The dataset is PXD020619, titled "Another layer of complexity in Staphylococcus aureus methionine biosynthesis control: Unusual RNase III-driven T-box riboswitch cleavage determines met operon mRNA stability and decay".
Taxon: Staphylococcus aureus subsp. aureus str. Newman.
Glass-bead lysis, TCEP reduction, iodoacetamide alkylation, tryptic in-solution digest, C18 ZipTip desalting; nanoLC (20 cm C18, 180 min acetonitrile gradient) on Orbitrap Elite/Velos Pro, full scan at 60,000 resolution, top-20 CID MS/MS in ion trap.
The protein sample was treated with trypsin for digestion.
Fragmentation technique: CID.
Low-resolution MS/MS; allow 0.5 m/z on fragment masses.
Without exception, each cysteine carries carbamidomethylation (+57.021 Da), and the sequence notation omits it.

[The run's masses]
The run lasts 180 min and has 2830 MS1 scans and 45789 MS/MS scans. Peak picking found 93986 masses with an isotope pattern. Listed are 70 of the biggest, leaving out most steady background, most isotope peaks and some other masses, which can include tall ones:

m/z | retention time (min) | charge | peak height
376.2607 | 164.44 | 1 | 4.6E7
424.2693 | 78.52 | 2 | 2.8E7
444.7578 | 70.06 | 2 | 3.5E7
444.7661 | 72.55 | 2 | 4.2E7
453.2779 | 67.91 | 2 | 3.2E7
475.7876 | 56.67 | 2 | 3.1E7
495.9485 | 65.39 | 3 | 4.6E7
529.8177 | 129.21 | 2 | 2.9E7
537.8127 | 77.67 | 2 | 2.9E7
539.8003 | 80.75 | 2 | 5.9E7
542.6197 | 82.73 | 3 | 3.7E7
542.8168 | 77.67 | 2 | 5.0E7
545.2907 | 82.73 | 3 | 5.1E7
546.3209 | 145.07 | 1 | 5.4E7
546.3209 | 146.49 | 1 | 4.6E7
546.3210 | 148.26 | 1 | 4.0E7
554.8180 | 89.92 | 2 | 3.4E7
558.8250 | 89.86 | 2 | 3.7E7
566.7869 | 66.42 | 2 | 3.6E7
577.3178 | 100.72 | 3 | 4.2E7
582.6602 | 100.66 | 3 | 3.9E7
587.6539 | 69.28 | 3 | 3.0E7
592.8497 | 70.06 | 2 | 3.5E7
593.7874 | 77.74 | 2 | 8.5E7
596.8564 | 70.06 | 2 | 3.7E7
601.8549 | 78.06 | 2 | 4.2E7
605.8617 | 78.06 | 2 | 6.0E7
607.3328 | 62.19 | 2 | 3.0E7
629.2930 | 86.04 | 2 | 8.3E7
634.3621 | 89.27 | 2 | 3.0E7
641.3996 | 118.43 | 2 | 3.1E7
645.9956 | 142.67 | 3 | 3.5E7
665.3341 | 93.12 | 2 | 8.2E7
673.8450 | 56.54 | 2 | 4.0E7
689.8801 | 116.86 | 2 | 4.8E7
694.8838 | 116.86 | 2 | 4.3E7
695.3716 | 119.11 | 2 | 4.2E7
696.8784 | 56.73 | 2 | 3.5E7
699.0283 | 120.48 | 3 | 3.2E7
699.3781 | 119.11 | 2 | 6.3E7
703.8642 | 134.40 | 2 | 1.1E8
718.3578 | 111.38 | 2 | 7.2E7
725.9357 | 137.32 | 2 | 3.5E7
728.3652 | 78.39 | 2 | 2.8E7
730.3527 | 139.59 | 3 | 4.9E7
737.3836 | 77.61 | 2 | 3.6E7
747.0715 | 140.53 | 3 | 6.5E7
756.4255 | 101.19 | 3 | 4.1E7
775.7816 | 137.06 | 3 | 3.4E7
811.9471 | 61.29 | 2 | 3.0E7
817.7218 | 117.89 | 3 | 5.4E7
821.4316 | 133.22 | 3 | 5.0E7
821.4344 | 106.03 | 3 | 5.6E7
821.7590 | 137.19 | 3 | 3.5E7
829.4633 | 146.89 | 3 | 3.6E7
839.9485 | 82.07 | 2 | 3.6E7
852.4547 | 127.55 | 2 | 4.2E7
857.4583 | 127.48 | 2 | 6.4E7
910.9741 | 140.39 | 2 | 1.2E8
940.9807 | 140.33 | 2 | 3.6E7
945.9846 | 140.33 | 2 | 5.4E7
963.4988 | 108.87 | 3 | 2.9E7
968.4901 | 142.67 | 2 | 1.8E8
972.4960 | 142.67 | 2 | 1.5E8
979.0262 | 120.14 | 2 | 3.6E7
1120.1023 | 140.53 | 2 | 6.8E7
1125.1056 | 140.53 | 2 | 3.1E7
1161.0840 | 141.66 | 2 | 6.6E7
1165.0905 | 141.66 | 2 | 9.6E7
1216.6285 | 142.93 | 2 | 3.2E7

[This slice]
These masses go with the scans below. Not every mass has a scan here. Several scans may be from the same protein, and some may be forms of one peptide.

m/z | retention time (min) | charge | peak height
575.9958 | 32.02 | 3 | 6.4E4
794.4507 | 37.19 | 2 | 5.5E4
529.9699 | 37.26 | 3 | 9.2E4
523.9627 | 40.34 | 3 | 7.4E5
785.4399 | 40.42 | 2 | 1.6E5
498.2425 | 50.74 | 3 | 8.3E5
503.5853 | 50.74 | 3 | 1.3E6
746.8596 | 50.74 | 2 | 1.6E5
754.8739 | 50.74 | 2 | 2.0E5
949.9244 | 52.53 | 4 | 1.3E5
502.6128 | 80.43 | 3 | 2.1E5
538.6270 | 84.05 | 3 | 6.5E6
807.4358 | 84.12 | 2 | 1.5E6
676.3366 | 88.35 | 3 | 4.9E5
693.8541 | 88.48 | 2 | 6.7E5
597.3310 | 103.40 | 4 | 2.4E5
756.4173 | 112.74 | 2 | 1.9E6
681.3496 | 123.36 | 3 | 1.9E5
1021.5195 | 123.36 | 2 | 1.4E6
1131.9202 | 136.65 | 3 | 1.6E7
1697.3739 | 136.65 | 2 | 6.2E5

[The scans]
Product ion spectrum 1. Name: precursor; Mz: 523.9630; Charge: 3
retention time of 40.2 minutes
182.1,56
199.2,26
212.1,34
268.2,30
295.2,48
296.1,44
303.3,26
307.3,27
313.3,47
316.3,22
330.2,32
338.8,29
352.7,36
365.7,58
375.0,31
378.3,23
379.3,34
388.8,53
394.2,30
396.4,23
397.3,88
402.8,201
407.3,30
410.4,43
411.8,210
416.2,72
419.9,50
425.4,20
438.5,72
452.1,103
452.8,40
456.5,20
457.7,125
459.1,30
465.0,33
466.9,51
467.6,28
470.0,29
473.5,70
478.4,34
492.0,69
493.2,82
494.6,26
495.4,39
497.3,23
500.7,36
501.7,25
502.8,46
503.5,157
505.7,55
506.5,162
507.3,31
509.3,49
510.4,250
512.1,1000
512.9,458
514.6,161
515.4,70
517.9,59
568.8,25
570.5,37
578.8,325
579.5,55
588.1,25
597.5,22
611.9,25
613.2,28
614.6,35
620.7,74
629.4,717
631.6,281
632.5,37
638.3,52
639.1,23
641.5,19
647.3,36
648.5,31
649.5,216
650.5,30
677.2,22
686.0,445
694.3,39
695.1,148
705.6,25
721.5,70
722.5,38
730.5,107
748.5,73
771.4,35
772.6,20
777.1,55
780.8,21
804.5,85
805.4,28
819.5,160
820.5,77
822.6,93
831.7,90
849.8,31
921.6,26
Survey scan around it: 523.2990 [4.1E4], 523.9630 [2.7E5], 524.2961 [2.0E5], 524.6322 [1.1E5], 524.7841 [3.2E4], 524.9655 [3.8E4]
Best candidate: QAITNPNTVQSIKR
Confidence in the match: very strong, 99%
Alternative assignments: none in contention
Protein: Chaperone protein DnaK (dnaK, A6QHC3)
Peaks accounted for: y2 (303.3) | b4-NH3 (397.3) | b8-H2O^2 (411.8) | y4 (503.5) | b5-H2O (510.4) | y10^2 (578.8) | y11^2 (629.4) | y5 (631.6) | y5 iso1 (632.5) | y12^2 (686.0) | y6 (730.5) | b8-H2O (822.6) | y7 (831.7)

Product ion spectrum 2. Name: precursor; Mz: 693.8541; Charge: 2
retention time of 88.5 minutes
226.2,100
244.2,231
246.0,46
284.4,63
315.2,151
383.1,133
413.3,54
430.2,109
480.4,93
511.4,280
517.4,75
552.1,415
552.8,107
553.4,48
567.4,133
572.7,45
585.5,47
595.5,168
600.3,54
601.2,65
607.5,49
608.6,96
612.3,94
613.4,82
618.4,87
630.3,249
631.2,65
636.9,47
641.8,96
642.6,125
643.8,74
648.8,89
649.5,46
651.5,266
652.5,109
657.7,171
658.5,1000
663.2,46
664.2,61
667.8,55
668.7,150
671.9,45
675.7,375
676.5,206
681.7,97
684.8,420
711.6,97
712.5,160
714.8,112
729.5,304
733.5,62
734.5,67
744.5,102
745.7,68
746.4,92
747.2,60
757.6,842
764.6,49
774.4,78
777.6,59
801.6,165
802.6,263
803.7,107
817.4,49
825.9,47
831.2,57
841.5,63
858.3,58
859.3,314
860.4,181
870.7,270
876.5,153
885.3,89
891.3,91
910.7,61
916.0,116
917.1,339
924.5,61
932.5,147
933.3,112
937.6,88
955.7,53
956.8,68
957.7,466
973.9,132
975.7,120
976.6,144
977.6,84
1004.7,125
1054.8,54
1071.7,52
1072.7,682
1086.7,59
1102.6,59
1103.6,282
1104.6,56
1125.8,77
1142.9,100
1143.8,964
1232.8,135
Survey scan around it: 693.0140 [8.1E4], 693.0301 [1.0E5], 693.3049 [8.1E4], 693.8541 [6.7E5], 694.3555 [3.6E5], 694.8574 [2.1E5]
Best candidate: NEADSLVFQVEK[+8.0142]
Confidence in the match: very strong, 99%
Alternative assignments: none in contention
Protein: Chaperone protein DnaK (dnaK, A6QHC3)
Peaks accounted for: b2-H2O (226.2) | b2 (244.2) | y2 (284.4) | b3 (315.2) | b4-NH3 (413.3) | b4 (430.2) | y4 (511.4) | b5 (517.4) | b6-H2O (612.3) | b6 (630.3) | b6 iso1 (631.2) | y5 (658.5) | prec-H2O^2 (684.8) | b7-NH3 (712.5) | b7 (729.5) | y6 (757.6) | y7 (870.7) | b8 (876.5) | y8 (957.7) | a9 (976.6) | b9 (1004.7) | y9 (1072.7) | b10-NH3 (1086.7) | b10 (1103.6) | b10 iso1 (1104.6) | y10-H2O (1125.8) | y10 (1143.8) | b11 (1232.8)

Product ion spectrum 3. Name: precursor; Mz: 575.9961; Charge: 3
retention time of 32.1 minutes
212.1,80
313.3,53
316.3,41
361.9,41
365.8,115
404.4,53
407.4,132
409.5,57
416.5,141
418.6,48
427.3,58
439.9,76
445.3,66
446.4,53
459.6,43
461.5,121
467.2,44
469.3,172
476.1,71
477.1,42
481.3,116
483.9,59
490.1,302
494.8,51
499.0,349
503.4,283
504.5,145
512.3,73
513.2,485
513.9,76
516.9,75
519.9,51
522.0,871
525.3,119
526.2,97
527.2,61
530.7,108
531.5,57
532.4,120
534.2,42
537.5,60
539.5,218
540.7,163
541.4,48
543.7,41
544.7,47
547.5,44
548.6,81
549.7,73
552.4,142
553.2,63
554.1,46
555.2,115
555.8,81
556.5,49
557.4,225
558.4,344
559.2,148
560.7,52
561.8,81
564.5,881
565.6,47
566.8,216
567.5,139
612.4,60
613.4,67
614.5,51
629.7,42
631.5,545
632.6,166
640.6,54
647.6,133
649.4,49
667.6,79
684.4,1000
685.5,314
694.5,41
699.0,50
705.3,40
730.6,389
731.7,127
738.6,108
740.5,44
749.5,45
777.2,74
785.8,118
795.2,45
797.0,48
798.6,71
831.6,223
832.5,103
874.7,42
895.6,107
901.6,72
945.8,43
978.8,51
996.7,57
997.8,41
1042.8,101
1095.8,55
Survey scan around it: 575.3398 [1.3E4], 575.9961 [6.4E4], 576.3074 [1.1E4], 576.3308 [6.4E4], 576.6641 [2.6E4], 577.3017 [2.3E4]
Against scan 1, this peptide measures about 156.10 Da heavier. The peaks in common include that scan's y4, y5, y6 and y7.
Best candidate: RQAITNPNTVQSIKR
Confidence in the match: very strong, 99%
Alternative assignments: none in contention
Protein: Chaperone protein DnaK (dnaK, A6QHC3)
Peaks accounted for: y6^2 (365.8) | y7-H2O^2 (407.4) | y3 or y7^2 (416.5) | b4 (469.3) | b9-H2O^2 (490.1) | b9^2 (499.0) | y4 (503.4) | y9^2 (522.0) | b10-H2O^2 (539.5) | b10^2 (548.6) | b5-H2O (552.4) | b5-H2O iso1 (553.2) | b11^2 (612.4) | y5 (631.5) | y5 iso1 (632.6) | b6 (684.4) | b6 iso1 (685.5) | y6 (730.6) | y6 iso1 (731.7) | y14^2 (785.8) | y7 (831.6) | y7 iso1 (832.5) | b8 (895.6) | b9 (996.7) | b9 iso1 (997.8) | y9 (1042.8) | b10 (1095.8)

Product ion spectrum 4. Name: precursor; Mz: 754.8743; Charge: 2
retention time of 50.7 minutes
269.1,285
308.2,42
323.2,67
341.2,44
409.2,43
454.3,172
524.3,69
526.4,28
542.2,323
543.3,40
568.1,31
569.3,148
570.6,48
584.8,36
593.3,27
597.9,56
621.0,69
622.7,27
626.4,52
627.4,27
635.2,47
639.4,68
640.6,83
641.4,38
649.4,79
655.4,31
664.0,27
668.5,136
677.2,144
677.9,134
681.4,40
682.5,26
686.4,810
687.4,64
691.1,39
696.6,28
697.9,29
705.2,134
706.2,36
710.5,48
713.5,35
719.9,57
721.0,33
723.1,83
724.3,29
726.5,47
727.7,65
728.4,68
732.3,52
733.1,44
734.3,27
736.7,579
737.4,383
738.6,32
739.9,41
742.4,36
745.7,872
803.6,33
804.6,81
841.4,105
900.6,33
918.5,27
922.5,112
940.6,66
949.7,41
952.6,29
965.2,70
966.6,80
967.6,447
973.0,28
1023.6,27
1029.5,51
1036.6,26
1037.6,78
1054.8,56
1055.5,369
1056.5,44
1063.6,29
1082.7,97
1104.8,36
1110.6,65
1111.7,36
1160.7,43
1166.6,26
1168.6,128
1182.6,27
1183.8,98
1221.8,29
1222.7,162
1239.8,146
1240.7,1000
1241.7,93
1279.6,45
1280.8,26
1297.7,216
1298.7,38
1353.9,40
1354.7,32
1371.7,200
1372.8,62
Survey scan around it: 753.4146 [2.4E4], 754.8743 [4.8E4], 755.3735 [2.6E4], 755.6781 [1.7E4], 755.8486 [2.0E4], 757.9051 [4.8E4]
Best candidate: HMGTDYK[+8.0142]VDIEGK[+8.0142]
Confidence in the match: very strong, 99%
Alternative assignments: none in contention
Protein: Chaperone protein DnaK (dnaK, A6QHC3)
Peaks accounted for: b2 (269.1) | b3-H2O (308.2) | y3-H2O (323.2) | y3 (341.2) | b4-H2O (409.2) | y4 (454.3) | b5-H2O (524.3) | b5 (542.2) | b5 iso1 (543.3) | y5 (569.3) | y6 (668.5) | y12^2 (686.4) | prec-H2O^2 (745.7) | y7 (804.6) | b7 (841.4) | b8-H2O (922.5) | b8 (940.6) | y8-H2O (949.7) | y8 (967.6) | b9-H2O (1037.6) | b9 (1055.5) | b9 iso1 (1056.5) | y9 (1082.7) | y10-NH3 (1166.6) | b10 (1168.6) | y10 (1183.8) | y11-H2O (1222.7) | y11 (1240.7) | y11 iso1 (1241.7) | b11-H2O (1279.6) | b11-H2O iso1 (1280.8) | b11 (1297.7) | b11 iso1 (1298.7) | y12 (1371.7) | y12 iso1 (1372.8)

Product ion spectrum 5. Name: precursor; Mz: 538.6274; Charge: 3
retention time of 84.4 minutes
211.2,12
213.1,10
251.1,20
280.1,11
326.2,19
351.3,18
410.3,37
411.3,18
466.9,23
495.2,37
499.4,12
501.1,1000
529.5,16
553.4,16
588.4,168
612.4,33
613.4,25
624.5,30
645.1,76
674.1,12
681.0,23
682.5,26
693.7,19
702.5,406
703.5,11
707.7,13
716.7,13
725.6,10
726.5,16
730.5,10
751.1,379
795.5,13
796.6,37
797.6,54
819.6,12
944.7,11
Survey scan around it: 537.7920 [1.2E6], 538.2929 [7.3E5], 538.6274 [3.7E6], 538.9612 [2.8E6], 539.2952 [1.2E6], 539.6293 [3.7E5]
Best candidate: LPDIGEGIHEGEIVK[+8.0142]
Confidence in the match: very strong, 99%
Alternative assignments: none in contention
Protein: Dihydrolipoyllysine-residue acetyltransferase component of pyruvate dehydrogenase complex (pdhC, Q59821)
Peaks accounted for: y7^2 (410.3) | y14^3 (501.1) | y11^2 (588.4) | b12^2 (624.5) | y12^2 (645.1) | b13^2 (681.0) | y13^2 (702.5) | y14^2 (751.1) | b8 (795.5)

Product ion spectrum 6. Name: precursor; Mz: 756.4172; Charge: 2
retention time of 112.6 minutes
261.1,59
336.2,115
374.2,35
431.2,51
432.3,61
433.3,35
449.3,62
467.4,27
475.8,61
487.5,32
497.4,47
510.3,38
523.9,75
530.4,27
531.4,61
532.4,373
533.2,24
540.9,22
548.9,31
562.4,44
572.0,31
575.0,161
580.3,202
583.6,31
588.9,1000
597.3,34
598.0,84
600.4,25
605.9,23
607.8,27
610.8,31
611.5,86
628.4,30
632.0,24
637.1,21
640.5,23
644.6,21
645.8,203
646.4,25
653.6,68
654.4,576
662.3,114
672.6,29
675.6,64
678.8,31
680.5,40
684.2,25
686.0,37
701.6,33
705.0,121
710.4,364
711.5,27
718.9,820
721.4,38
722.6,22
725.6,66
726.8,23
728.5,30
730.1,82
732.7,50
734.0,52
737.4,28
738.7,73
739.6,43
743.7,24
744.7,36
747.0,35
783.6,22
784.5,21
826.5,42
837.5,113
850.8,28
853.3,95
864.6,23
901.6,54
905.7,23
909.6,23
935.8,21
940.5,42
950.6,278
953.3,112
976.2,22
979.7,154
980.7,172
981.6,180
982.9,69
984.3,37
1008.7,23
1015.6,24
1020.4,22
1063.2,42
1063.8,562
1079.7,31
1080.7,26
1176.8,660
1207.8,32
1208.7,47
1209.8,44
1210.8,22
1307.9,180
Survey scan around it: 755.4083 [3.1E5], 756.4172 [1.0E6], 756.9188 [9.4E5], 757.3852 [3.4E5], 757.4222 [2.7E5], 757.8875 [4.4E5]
Best candidate: RLLNNPELLLMEG
Confidence in the match: very strong, 99%
Alternative assignments: none in contention
Protein: Dihydrolipoyllysine-residue acetyltransferase component of pyruvate dehydrogenase complex (pdhC, Q59821)
Peaks accounted for: y3 (336.2) | y4 (449.3) | b4 (497.4) | b9^2 (532.4) | y5 (562.4) | b10^2 (588.9) | b5 (611.5) | b11^2 (654.4) | a6 (680.5) | b12^2 (718.9) | b7 (837.5) | y8 (901.6) | b8 (950.6) | y9 (1015.6) | b9 (1063.8) | b10 (1176.8) | b11 (1307.9)

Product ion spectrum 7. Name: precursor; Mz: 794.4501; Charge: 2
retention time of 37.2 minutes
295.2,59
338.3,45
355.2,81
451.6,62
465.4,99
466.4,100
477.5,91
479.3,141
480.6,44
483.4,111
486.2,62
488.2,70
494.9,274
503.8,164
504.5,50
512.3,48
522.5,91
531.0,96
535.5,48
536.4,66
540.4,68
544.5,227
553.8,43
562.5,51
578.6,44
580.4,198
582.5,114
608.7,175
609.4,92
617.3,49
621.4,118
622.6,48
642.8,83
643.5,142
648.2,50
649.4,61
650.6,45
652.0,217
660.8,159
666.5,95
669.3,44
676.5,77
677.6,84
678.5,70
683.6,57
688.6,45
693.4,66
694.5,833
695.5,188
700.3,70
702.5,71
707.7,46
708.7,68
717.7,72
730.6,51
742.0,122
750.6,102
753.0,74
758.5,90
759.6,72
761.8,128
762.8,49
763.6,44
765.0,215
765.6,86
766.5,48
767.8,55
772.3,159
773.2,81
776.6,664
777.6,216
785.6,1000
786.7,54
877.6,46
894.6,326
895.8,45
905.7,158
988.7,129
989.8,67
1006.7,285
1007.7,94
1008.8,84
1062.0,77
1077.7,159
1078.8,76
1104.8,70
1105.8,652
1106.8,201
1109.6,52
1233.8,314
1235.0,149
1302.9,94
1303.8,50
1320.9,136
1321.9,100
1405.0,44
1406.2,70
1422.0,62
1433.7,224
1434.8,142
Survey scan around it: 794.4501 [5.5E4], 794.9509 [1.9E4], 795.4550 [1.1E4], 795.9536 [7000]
Best candidate: R[+10.0083]QAITNPNTVQSIK[+8.0142]
Confidence in the match: very strong, 99%
Alternative assignments: none in contention
Protein: Chaperone protein DnaK (dnaK, A6QHC3)
Peaks accounted for: b2 (295.2) | y3 (355.2) | y4-H2O (465.4) | y4-NH3 (466.4) | b4 (479.3) | y4 (483.4) | b5-H2O (562.5) | b5 (580.4) | y5 (582.5) | a6 or y6-NH3 (666.5) | b6-H2O (676.5) | b6-NH3 (677.6) | y6 (683.6) | b6 (694.5) | b6 iso1 (695.5) | prec-H2O^2 (785.6) | y8 (894.6) | y8 iso1 (895.8) | b8 (905.7) | b9-H2O (988.7) | b9-H2O iso1 (989.8) | b9 (1006.7) | b9 iso1 (1007.7) | b10 (1105.8) | b10 iso1 (1106.8) | y10 (1109.6) | b11 (1233.8) | b11 iso1 (1235.0) | b12-H2O (1302.9) | b12 (1320.9) | b12 iso1 (1321.9) | y13 (1422.0) | b13 (1433.7) | b13 iso1 (1434.8)

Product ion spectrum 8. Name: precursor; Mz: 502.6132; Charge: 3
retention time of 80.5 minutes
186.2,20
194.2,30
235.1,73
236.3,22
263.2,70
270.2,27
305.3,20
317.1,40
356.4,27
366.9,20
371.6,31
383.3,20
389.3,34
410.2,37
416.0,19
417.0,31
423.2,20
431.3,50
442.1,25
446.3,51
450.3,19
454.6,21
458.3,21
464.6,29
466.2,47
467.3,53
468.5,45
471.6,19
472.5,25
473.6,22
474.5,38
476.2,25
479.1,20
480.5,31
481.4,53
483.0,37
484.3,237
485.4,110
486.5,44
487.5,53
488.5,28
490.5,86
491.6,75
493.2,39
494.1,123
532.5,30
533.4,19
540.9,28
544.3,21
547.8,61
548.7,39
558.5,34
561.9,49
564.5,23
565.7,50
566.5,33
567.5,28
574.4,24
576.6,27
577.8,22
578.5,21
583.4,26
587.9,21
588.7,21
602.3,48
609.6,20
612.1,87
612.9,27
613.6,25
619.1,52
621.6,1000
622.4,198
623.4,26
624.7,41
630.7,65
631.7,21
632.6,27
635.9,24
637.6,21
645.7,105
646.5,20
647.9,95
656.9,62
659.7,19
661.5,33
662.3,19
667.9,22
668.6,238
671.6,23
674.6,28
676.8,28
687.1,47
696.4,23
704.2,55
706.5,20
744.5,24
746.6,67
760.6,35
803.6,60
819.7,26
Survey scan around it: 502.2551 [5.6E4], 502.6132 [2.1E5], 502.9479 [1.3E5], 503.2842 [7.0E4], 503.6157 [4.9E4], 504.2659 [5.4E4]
Best candidate: GK[+8.0142]PQIEVTFDIDK[+8.0142]
Confidence in the match: very weak, 30%
Alternative assignments: none in contention
Protein: Chaperone protein DnaK (dnaK, A6QHC3), if the peptide is right
Peaks accounted for: b2 (194.2) | y2 (270.2) | y3 (383.3) | y11-H2O^2 (647.9)

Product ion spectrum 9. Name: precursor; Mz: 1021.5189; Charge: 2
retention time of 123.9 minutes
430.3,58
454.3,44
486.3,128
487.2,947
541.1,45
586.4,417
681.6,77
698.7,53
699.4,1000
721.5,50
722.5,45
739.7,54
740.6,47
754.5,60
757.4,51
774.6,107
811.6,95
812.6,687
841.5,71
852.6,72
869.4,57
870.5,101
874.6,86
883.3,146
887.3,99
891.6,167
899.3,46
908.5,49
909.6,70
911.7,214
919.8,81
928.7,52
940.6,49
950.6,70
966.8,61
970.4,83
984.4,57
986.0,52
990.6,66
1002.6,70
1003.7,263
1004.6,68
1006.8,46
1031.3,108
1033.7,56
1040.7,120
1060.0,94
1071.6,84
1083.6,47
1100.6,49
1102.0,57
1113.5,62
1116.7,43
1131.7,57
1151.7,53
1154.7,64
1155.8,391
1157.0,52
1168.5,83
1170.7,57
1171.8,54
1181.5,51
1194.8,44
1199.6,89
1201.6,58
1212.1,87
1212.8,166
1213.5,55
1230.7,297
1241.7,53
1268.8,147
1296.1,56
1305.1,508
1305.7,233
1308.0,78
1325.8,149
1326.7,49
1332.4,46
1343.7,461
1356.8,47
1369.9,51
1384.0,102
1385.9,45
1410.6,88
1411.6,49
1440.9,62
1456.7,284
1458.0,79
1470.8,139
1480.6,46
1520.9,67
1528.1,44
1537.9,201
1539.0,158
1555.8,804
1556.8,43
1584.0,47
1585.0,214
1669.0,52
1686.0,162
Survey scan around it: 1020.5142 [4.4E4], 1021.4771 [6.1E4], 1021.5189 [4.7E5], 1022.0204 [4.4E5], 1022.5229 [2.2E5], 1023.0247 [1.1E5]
Best candidate: DAGLTNSDIDEVILVGGSTR[+10.0083]
Confidence in the match: very strong, 99%
Alternative assignments: none in contention
Protein: Chaperone protein DnaK (dnaK, A6QHC3)
Peaks accounted for: y5 (487.2) | y6 (586.4) | y7-H2O (681.6) | y7 (699.4) | b8-NH3 (757.4) | b8 (774.6) | y8 (812.6) | b9-H2O (869.4) | b9-NH3 (870.5) | y9 (911.7) | b10 (1002.6) | y10 (1040.7) | b11-H2O (1113.5) | b11 (1131.7) | y11 (1155.8) | b12 (1230.7) | y12 (1268.8) | b13-H2O (1325.8) | b13 (1343.7) | y13 (1384.0) | b14 (1456.7) | y14 (1470.8) | b15-H2O (1537.9) | b15-H2O iso1 (1539.0) | b15 (1555.8) | b15 iso1 (1556.8) | y15 (1585.0) | y16-NH3 (1669.0) | y16 (1686.0)

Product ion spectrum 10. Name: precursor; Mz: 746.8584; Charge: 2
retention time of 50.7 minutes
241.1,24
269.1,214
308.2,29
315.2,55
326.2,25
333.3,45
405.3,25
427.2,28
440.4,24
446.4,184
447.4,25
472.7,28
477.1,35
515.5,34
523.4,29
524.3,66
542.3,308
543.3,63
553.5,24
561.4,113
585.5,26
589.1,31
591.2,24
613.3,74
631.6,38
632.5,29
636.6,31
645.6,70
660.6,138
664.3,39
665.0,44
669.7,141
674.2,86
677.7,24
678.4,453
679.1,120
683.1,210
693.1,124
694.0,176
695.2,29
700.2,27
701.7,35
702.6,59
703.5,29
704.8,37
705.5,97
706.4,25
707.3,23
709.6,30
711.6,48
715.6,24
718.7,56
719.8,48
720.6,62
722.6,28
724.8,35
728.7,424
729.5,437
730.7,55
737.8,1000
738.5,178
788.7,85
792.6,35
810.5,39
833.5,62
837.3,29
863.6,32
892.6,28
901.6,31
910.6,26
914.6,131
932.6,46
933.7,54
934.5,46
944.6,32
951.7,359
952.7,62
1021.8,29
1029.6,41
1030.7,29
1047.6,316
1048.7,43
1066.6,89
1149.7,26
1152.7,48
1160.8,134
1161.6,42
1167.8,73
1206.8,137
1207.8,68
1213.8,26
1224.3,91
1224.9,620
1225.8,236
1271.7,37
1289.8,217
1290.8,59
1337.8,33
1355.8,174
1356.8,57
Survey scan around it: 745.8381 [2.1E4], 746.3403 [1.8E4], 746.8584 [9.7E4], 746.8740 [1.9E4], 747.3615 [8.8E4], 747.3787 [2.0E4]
Compared with scan 4, the neutral mass is about 16.03 Da lighter. Recurring here: that scan's b2 and b5. Shifted by that mass: scan 4's y7 to 788.7, y8 to 951.7, y9 to 1066.6, y10 to 1167.8, y11 to 1224.9.
Best candidate: HMGTDYKVDIEGK
Confidence in the match: very strong, 99%
Alternative assignments: none in contention
Protein: Chaperone protein DnaK (dnaK, A6QHC3)
Peaks accounted for: b2 (269.1) | b3-H2O (308.2) | b3 (326.2) | y3 (333.3) | b4 (427.2) | y4 (446.4) | y4 iso1 (447.4) | b5-H2O (524.3) | b5 (542.3) | b5 iso1 (543.3) | y5 (561.4) | y6 (660.6) | y12-H2O^2 (669.7) | b12^2 (674.2) | y12^2 (678.4) | b6 (705.5) | b6 iso1 (706.4) | prec-H2O^2 (737.8) | y7 (788.7) | b7 (833.5) | b8-H2O (914.6) | b8 (932.6) | y8-H2O (933.7) | y8 (951.7) | y8 iso1 (952.7) | b9-H2O (1029.6) | b9-H2O iso1 (1030.7) | b9 (1047.6) | y9 (1066.6) | y10-H2O (1149.7) | b10 (1160.8) | b10 iso1 (1161.6) | y10 (1167.8) | y11-H2O (1206.8) | y11 (1224.9) | y11 iso1 (1225.8) | b11-H2O (1271.7) | b11 (1289.8) | b11 iso1 (1290.8) | y12-H2O (1337.8) | y12 (1355.8) | y12 iso1 (1356.8)

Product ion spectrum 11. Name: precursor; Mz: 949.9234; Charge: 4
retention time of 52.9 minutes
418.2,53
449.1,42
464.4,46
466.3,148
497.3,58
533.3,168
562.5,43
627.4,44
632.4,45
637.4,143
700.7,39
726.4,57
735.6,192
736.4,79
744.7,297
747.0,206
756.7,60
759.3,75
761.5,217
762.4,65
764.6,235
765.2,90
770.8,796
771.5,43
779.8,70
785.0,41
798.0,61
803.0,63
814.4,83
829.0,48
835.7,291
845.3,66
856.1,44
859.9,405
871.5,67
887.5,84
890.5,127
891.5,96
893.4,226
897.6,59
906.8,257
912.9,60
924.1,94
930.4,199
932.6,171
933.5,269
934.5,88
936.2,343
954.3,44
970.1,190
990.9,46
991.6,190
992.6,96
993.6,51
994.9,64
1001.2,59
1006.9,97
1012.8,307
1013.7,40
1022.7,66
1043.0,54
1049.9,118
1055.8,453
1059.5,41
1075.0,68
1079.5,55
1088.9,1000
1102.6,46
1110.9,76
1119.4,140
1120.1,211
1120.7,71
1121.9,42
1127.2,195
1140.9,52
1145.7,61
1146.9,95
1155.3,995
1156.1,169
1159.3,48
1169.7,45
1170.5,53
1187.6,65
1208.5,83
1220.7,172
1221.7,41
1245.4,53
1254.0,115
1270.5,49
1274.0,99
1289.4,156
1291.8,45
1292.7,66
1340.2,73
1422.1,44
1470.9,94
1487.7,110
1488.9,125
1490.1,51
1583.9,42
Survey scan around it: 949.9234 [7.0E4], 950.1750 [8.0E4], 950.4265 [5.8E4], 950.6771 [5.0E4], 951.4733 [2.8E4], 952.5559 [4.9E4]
Best candidate: GHDDDSSSKEEPAKEEAPAEQAPVATQTEEVDENR selected as M+1
Confidence in the match: moderate, 70%
Alternative assignments: GHDDDSSSKEEPAKEEAPAEQ[+0.9840]APVATQTEEVDENR (very weak, 15%)
The 1 Da shift has two readings: isotope or deamidation.
Protein: Dihydrolipoyllysine-residue acetyltransferase component of pyruvate dehydrogenase complex (pdhC, Q59821)
Peaks accounted for, taking the likeliest candidate: y3 (418.2) | y4 (533.3) | b6 (627.4) | y5 (632.4) | y13^2 (744.7) | b21^3 (747.0) | y6 (761.5) | y6 iso1 (762.4) | b22^3 (770.8) | b25^3 (859.9) | y7 (890.5) | b26^3 (893.4) | b27^3 (936.2) | y8 (991.6) | b29^3 (1012.8) | b20^2 or b30^3 (1055.8) | b31^3 (1088.9) | y9-NH3 (1102.6) | y9 or b21^2 (1119.4) | b32^3 (1127.2) | b22^2 (1155.3) | b11-NH3 (1170.5) | b11 (1187.6) | y10 (1220.7) | y10 iso1 (1221.7) | y11 (1291.8) | y13-NH3 (1470.9) | y13 (1487.7) | y13 iso1 (1488.9)

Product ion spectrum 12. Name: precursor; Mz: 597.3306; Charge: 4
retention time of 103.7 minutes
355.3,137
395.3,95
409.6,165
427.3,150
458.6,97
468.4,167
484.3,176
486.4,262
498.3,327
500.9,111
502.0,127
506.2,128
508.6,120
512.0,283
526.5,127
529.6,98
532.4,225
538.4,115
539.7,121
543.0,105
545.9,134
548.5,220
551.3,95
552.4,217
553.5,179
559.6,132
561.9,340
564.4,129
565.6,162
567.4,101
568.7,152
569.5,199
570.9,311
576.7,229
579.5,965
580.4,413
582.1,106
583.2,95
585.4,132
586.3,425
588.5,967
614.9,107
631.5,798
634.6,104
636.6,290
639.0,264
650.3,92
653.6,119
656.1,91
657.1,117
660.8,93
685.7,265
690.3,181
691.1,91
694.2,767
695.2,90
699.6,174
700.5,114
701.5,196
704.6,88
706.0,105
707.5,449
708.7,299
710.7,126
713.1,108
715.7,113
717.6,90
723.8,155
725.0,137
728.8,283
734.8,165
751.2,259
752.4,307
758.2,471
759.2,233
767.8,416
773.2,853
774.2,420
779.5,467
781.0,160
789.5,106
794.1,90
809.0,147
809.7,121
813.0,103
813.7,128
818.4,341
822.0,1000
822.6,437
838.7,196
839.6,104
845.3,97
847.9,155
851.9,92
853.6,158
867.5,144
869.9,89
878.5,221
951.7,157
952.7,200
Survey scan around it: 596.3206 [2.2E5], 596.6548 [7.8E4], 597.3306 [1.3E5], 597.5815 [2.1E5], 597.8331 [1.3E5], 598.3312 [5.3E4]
Best candidate: GKPQIEVTFDIDKNGIVNVTAK
Confidence in the match: very strong, 99%
Alternative assignments: none in contention
Protein: Chaperone protein DnaK (dnaK, A6QHC3)
Peaks accounted for: y5 (532.4) | b16^3 (586.3) | b11^2 (614.9) | y6 (631.5) | y12^2 (636.6) | y13^2 (694.2) | b7 (752.4) | y14^2 (767.8) | y15^2 (818.4) | b15^2 (822.0) | y16^2 (867.5) | b16^2 (878.5)

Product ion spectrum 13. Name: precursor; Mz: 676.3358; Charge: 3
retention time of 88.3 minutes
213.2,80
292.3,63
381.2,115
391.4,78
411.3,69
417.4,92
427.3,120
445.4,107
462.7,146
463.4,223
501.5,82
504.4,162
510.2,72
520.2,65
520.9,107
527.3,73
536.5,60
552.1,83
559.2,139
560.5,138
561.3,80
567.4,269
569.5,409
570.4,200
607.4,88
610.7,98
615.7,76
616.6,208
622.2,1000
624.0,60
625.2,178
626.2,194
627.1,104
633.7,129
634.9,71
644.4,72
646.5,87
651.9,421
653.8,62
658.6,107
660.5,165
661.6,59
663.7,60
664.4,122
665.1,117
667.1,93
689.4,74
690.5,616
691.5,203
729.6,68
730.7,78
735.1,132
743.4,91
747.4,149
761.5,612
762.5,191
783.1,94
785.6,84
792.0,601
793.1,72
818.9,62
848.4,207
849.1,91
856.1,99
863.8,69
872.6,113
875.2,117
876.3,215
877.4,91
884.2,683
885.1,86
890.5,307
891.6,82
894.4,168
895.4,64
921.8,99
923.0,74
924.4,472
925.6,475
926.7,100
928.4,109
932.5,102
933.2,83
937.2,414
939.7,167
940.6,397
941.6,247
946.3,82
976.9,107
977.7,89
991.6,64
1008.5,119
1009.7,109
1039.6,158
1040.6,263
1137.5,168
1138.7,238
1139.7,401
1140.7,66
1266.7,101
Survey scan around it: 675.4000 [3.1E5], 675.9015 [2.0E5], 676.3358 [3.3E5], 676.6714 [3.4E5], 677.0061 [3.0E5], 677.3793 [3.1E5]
Best candidate: YPALNTSFNEEAGEIVHK[+8.0142]
Confidence in the match: very strong, 99%
Alternative assignments: none in contention
Protein: Dihydrolipoyllysine-residue acetyltransferase component of pyruvate dehydrogenase complex (pdhC, Q59821)
Peaks accounted for: y2 (292.3) | y3 (391.4) | b4-H2O (427.3) | b4 (445.4) | y4 (504.4) | y9^2 (510.2) | b5 (559.2) | y10^2 (567.4) | b10^2 (569.5) | y17^3 (622.2) | y5 or b11^2 (633.7) | b6 or b12-H2O^2 (660.5) | y6 (690.5) | y6 iso1 (691.5) | b7-H2O (729.6) | y13^2 (735.1) | y7-H2O (743.4) | b7 (747.4) | y7 (761.5) | y14^2 (792.0) | b15^2 (818.9) | y15^2 (848.4) | y8-H2O (872.6) | y16^2 (884.2) | y8 (890.5) | y8 iso1 (891.6) | b8 (894.4) | b8 iso1 (895.4) | y17^2 (932.5) | b17^2 (937.2) | b9-NH3 (991.6) | b9 (1008.5) | b10 (1137.5) | b11 (1266.7)

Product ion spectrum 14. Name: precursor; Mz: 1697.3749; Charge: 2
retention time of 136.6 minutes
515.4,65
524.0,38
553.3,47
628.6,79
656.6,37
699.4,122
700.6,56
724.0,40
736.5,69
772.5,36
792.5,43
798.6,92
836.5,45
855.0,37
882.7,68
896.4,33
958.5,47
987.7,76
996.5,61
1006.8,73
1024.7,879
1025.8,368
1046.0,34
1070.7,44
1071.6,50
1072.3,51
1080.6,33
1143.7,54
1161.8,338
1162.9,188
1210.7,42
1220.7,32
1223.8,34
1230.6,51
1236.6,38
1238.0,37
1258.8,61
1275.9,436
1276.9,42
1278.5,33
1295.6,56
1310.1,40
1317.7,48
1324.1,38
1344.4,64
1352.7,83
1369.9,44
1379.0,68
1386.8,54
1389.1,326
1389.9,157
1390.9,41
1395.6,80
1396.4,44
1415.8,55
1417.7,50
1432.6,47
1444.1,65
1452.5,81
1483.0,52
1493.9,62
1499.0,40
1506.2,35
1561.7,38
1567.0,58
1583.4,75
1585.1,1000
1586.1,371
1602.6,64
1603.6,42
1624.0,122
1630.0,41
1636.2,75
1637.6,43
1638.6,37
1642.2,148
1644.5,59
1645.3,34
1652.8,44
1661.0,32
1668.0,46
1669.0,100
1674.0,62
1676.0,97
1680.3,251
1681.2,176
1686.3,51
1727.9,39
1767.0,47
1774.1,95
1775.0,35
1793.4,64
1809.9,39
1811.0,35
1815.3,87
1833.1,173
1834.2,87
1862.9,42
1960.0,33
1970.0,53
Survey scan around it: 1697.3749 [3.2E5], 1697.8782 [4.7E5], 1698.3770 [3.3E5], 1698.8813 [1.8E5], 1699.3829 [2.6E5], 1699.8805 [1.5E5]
Best candidate: GATCTISNIGSAGGQWFTPVINHPEVAILGIGR
Confidence in the match: very strong, 98%
Alternative assignments: none in contention
Protein: Dihydrolipoyllysine-residue acetyltransferase component of pyruvate dehydrogenase complex (pdhC, Q59821)
Peaks accounted for: y5 (515.4) | y6 (628.6) | y7 (699.4) | y7 iso1 (700.6) | y8 (798.6) | b10-NH3 (958.5) | y10-H2O (1006.8) | y10 (1024.7) | y10 iso1 (1025.8) | y11-H2O (1143.7) | y11 (1161.8) | y11 iso1 (1162.9) | b14-NH3 (1230.6) | y12-NH3 (1258.8) | y12 (1275.9) | y12 iso1 (1276.9) | y26^2 (1352.7) | y13 (1389.1) | y13 iso1 (1389.9) | y28^2 (1452.5) | b16 (1561.7) | y15-H2O (1567.0) | y15 (1585.1) | y15 iso1 (1586.1) | y16-H2O (1668.0) | y32^2 or y16-NH3 (1669.0) | b18 (1809.9) | b18 iso1 (1811.0) | y17-H2O (1815.3) | y17 (1833.1) | y17 iso1 (1834.2)

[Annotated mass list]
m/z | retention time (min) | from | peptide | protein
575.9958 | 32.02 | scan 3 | RQAITNPNTVQSIKR | dnaK
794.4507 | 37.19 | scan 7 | R[+10.0083]QAITNPNTVQSIK[+8.0142] | dnaK
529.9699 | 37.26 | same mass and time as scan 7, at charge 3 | R[+10.0083]QAITNPNTVQSIK[+8.0142] | dnaK
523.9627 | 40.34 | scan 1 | QAITNPNTVQSIKR | dnaK
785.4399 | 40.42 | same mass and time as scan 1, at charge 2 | QAITNPNTVQSIKR | dnaK
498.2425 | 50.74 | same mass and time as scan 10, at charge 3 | HMGTDYKVDIEGK | dnaK
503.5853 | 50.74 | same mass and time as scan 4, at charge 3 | HMGTDYK[+8.0142]VDIEGK[+8.0142] | dnaK
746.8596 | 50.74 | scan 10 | HMGTDYKVDIEGK | dnaK
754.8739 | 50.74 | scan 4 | HMGTDYK[+8.0142]VDIEGK[+8.0142] | dnaK
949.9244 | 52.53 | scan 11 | GHDDDSSSKEEPAKEEAPAEQAPVATQTEEVDENR selected as M+1 (uncertain) | pdhC
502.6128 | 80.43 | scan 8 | GK[+8.0142]PQIEVTFDIDK[+8.0142] (only a guess) | dnaK, if the peptide is right
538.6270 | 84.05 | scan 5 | LPDIGEGIHEGEIVK[+8.0142] | pdhC
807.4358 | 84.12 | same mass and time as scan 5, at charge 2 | LPDIGEGIHEGEIVK[+8.0142] | pdhC
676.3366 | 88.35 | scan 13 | YPALNTSFNEEAGEIVHK[+8.0142] | pdhC
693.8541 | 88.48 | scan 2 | NEADSLVFQVEK[+8.0142] | dnaK
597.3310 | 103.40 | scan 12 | GKPQIEVTFDIDKNGIVNVTAK | dnaK
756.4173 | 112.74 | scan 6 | RLLNNPELLLMEG | pdhC
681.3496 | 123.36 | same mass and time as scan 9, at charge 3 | DAGLTNSDIDEVILVGGSTR[+10.0083] | dnaK
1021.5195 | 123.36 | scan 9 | DAGLTNSDIDEVILVGGSTR[+10.0083] | dnaK
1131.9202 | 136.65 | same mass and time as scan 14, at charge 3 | GATCTISNIGSAGGQWFTPVINHPEVAILGIGR | pdhC
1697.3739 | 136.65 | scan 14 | GATCTISNIGSAGGQWFTPVINHPEVAILGIGR | pdhC

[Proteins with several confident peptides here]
- Scans 1, 2, 3, 4, 7, 9, 10 and 12: 7 peptides of Chaperone protein DnaK (dnaK, A6QHC3). These scans cover residues 55-82, 296-315, 438-459 and 507-518 of its 610 residues. Scan 8 may belong here too.
- Scans 5, 6, 11, 13 and 14: 5 peptides of Dihydrolipoyllysine-residue acetyltransferase component of pyruvate dehydrogenase complex (pdhC, Q59821). These scans cover residues 7-21, 88-122, 272-289, 343-375 and 418-430 of its 430 residues.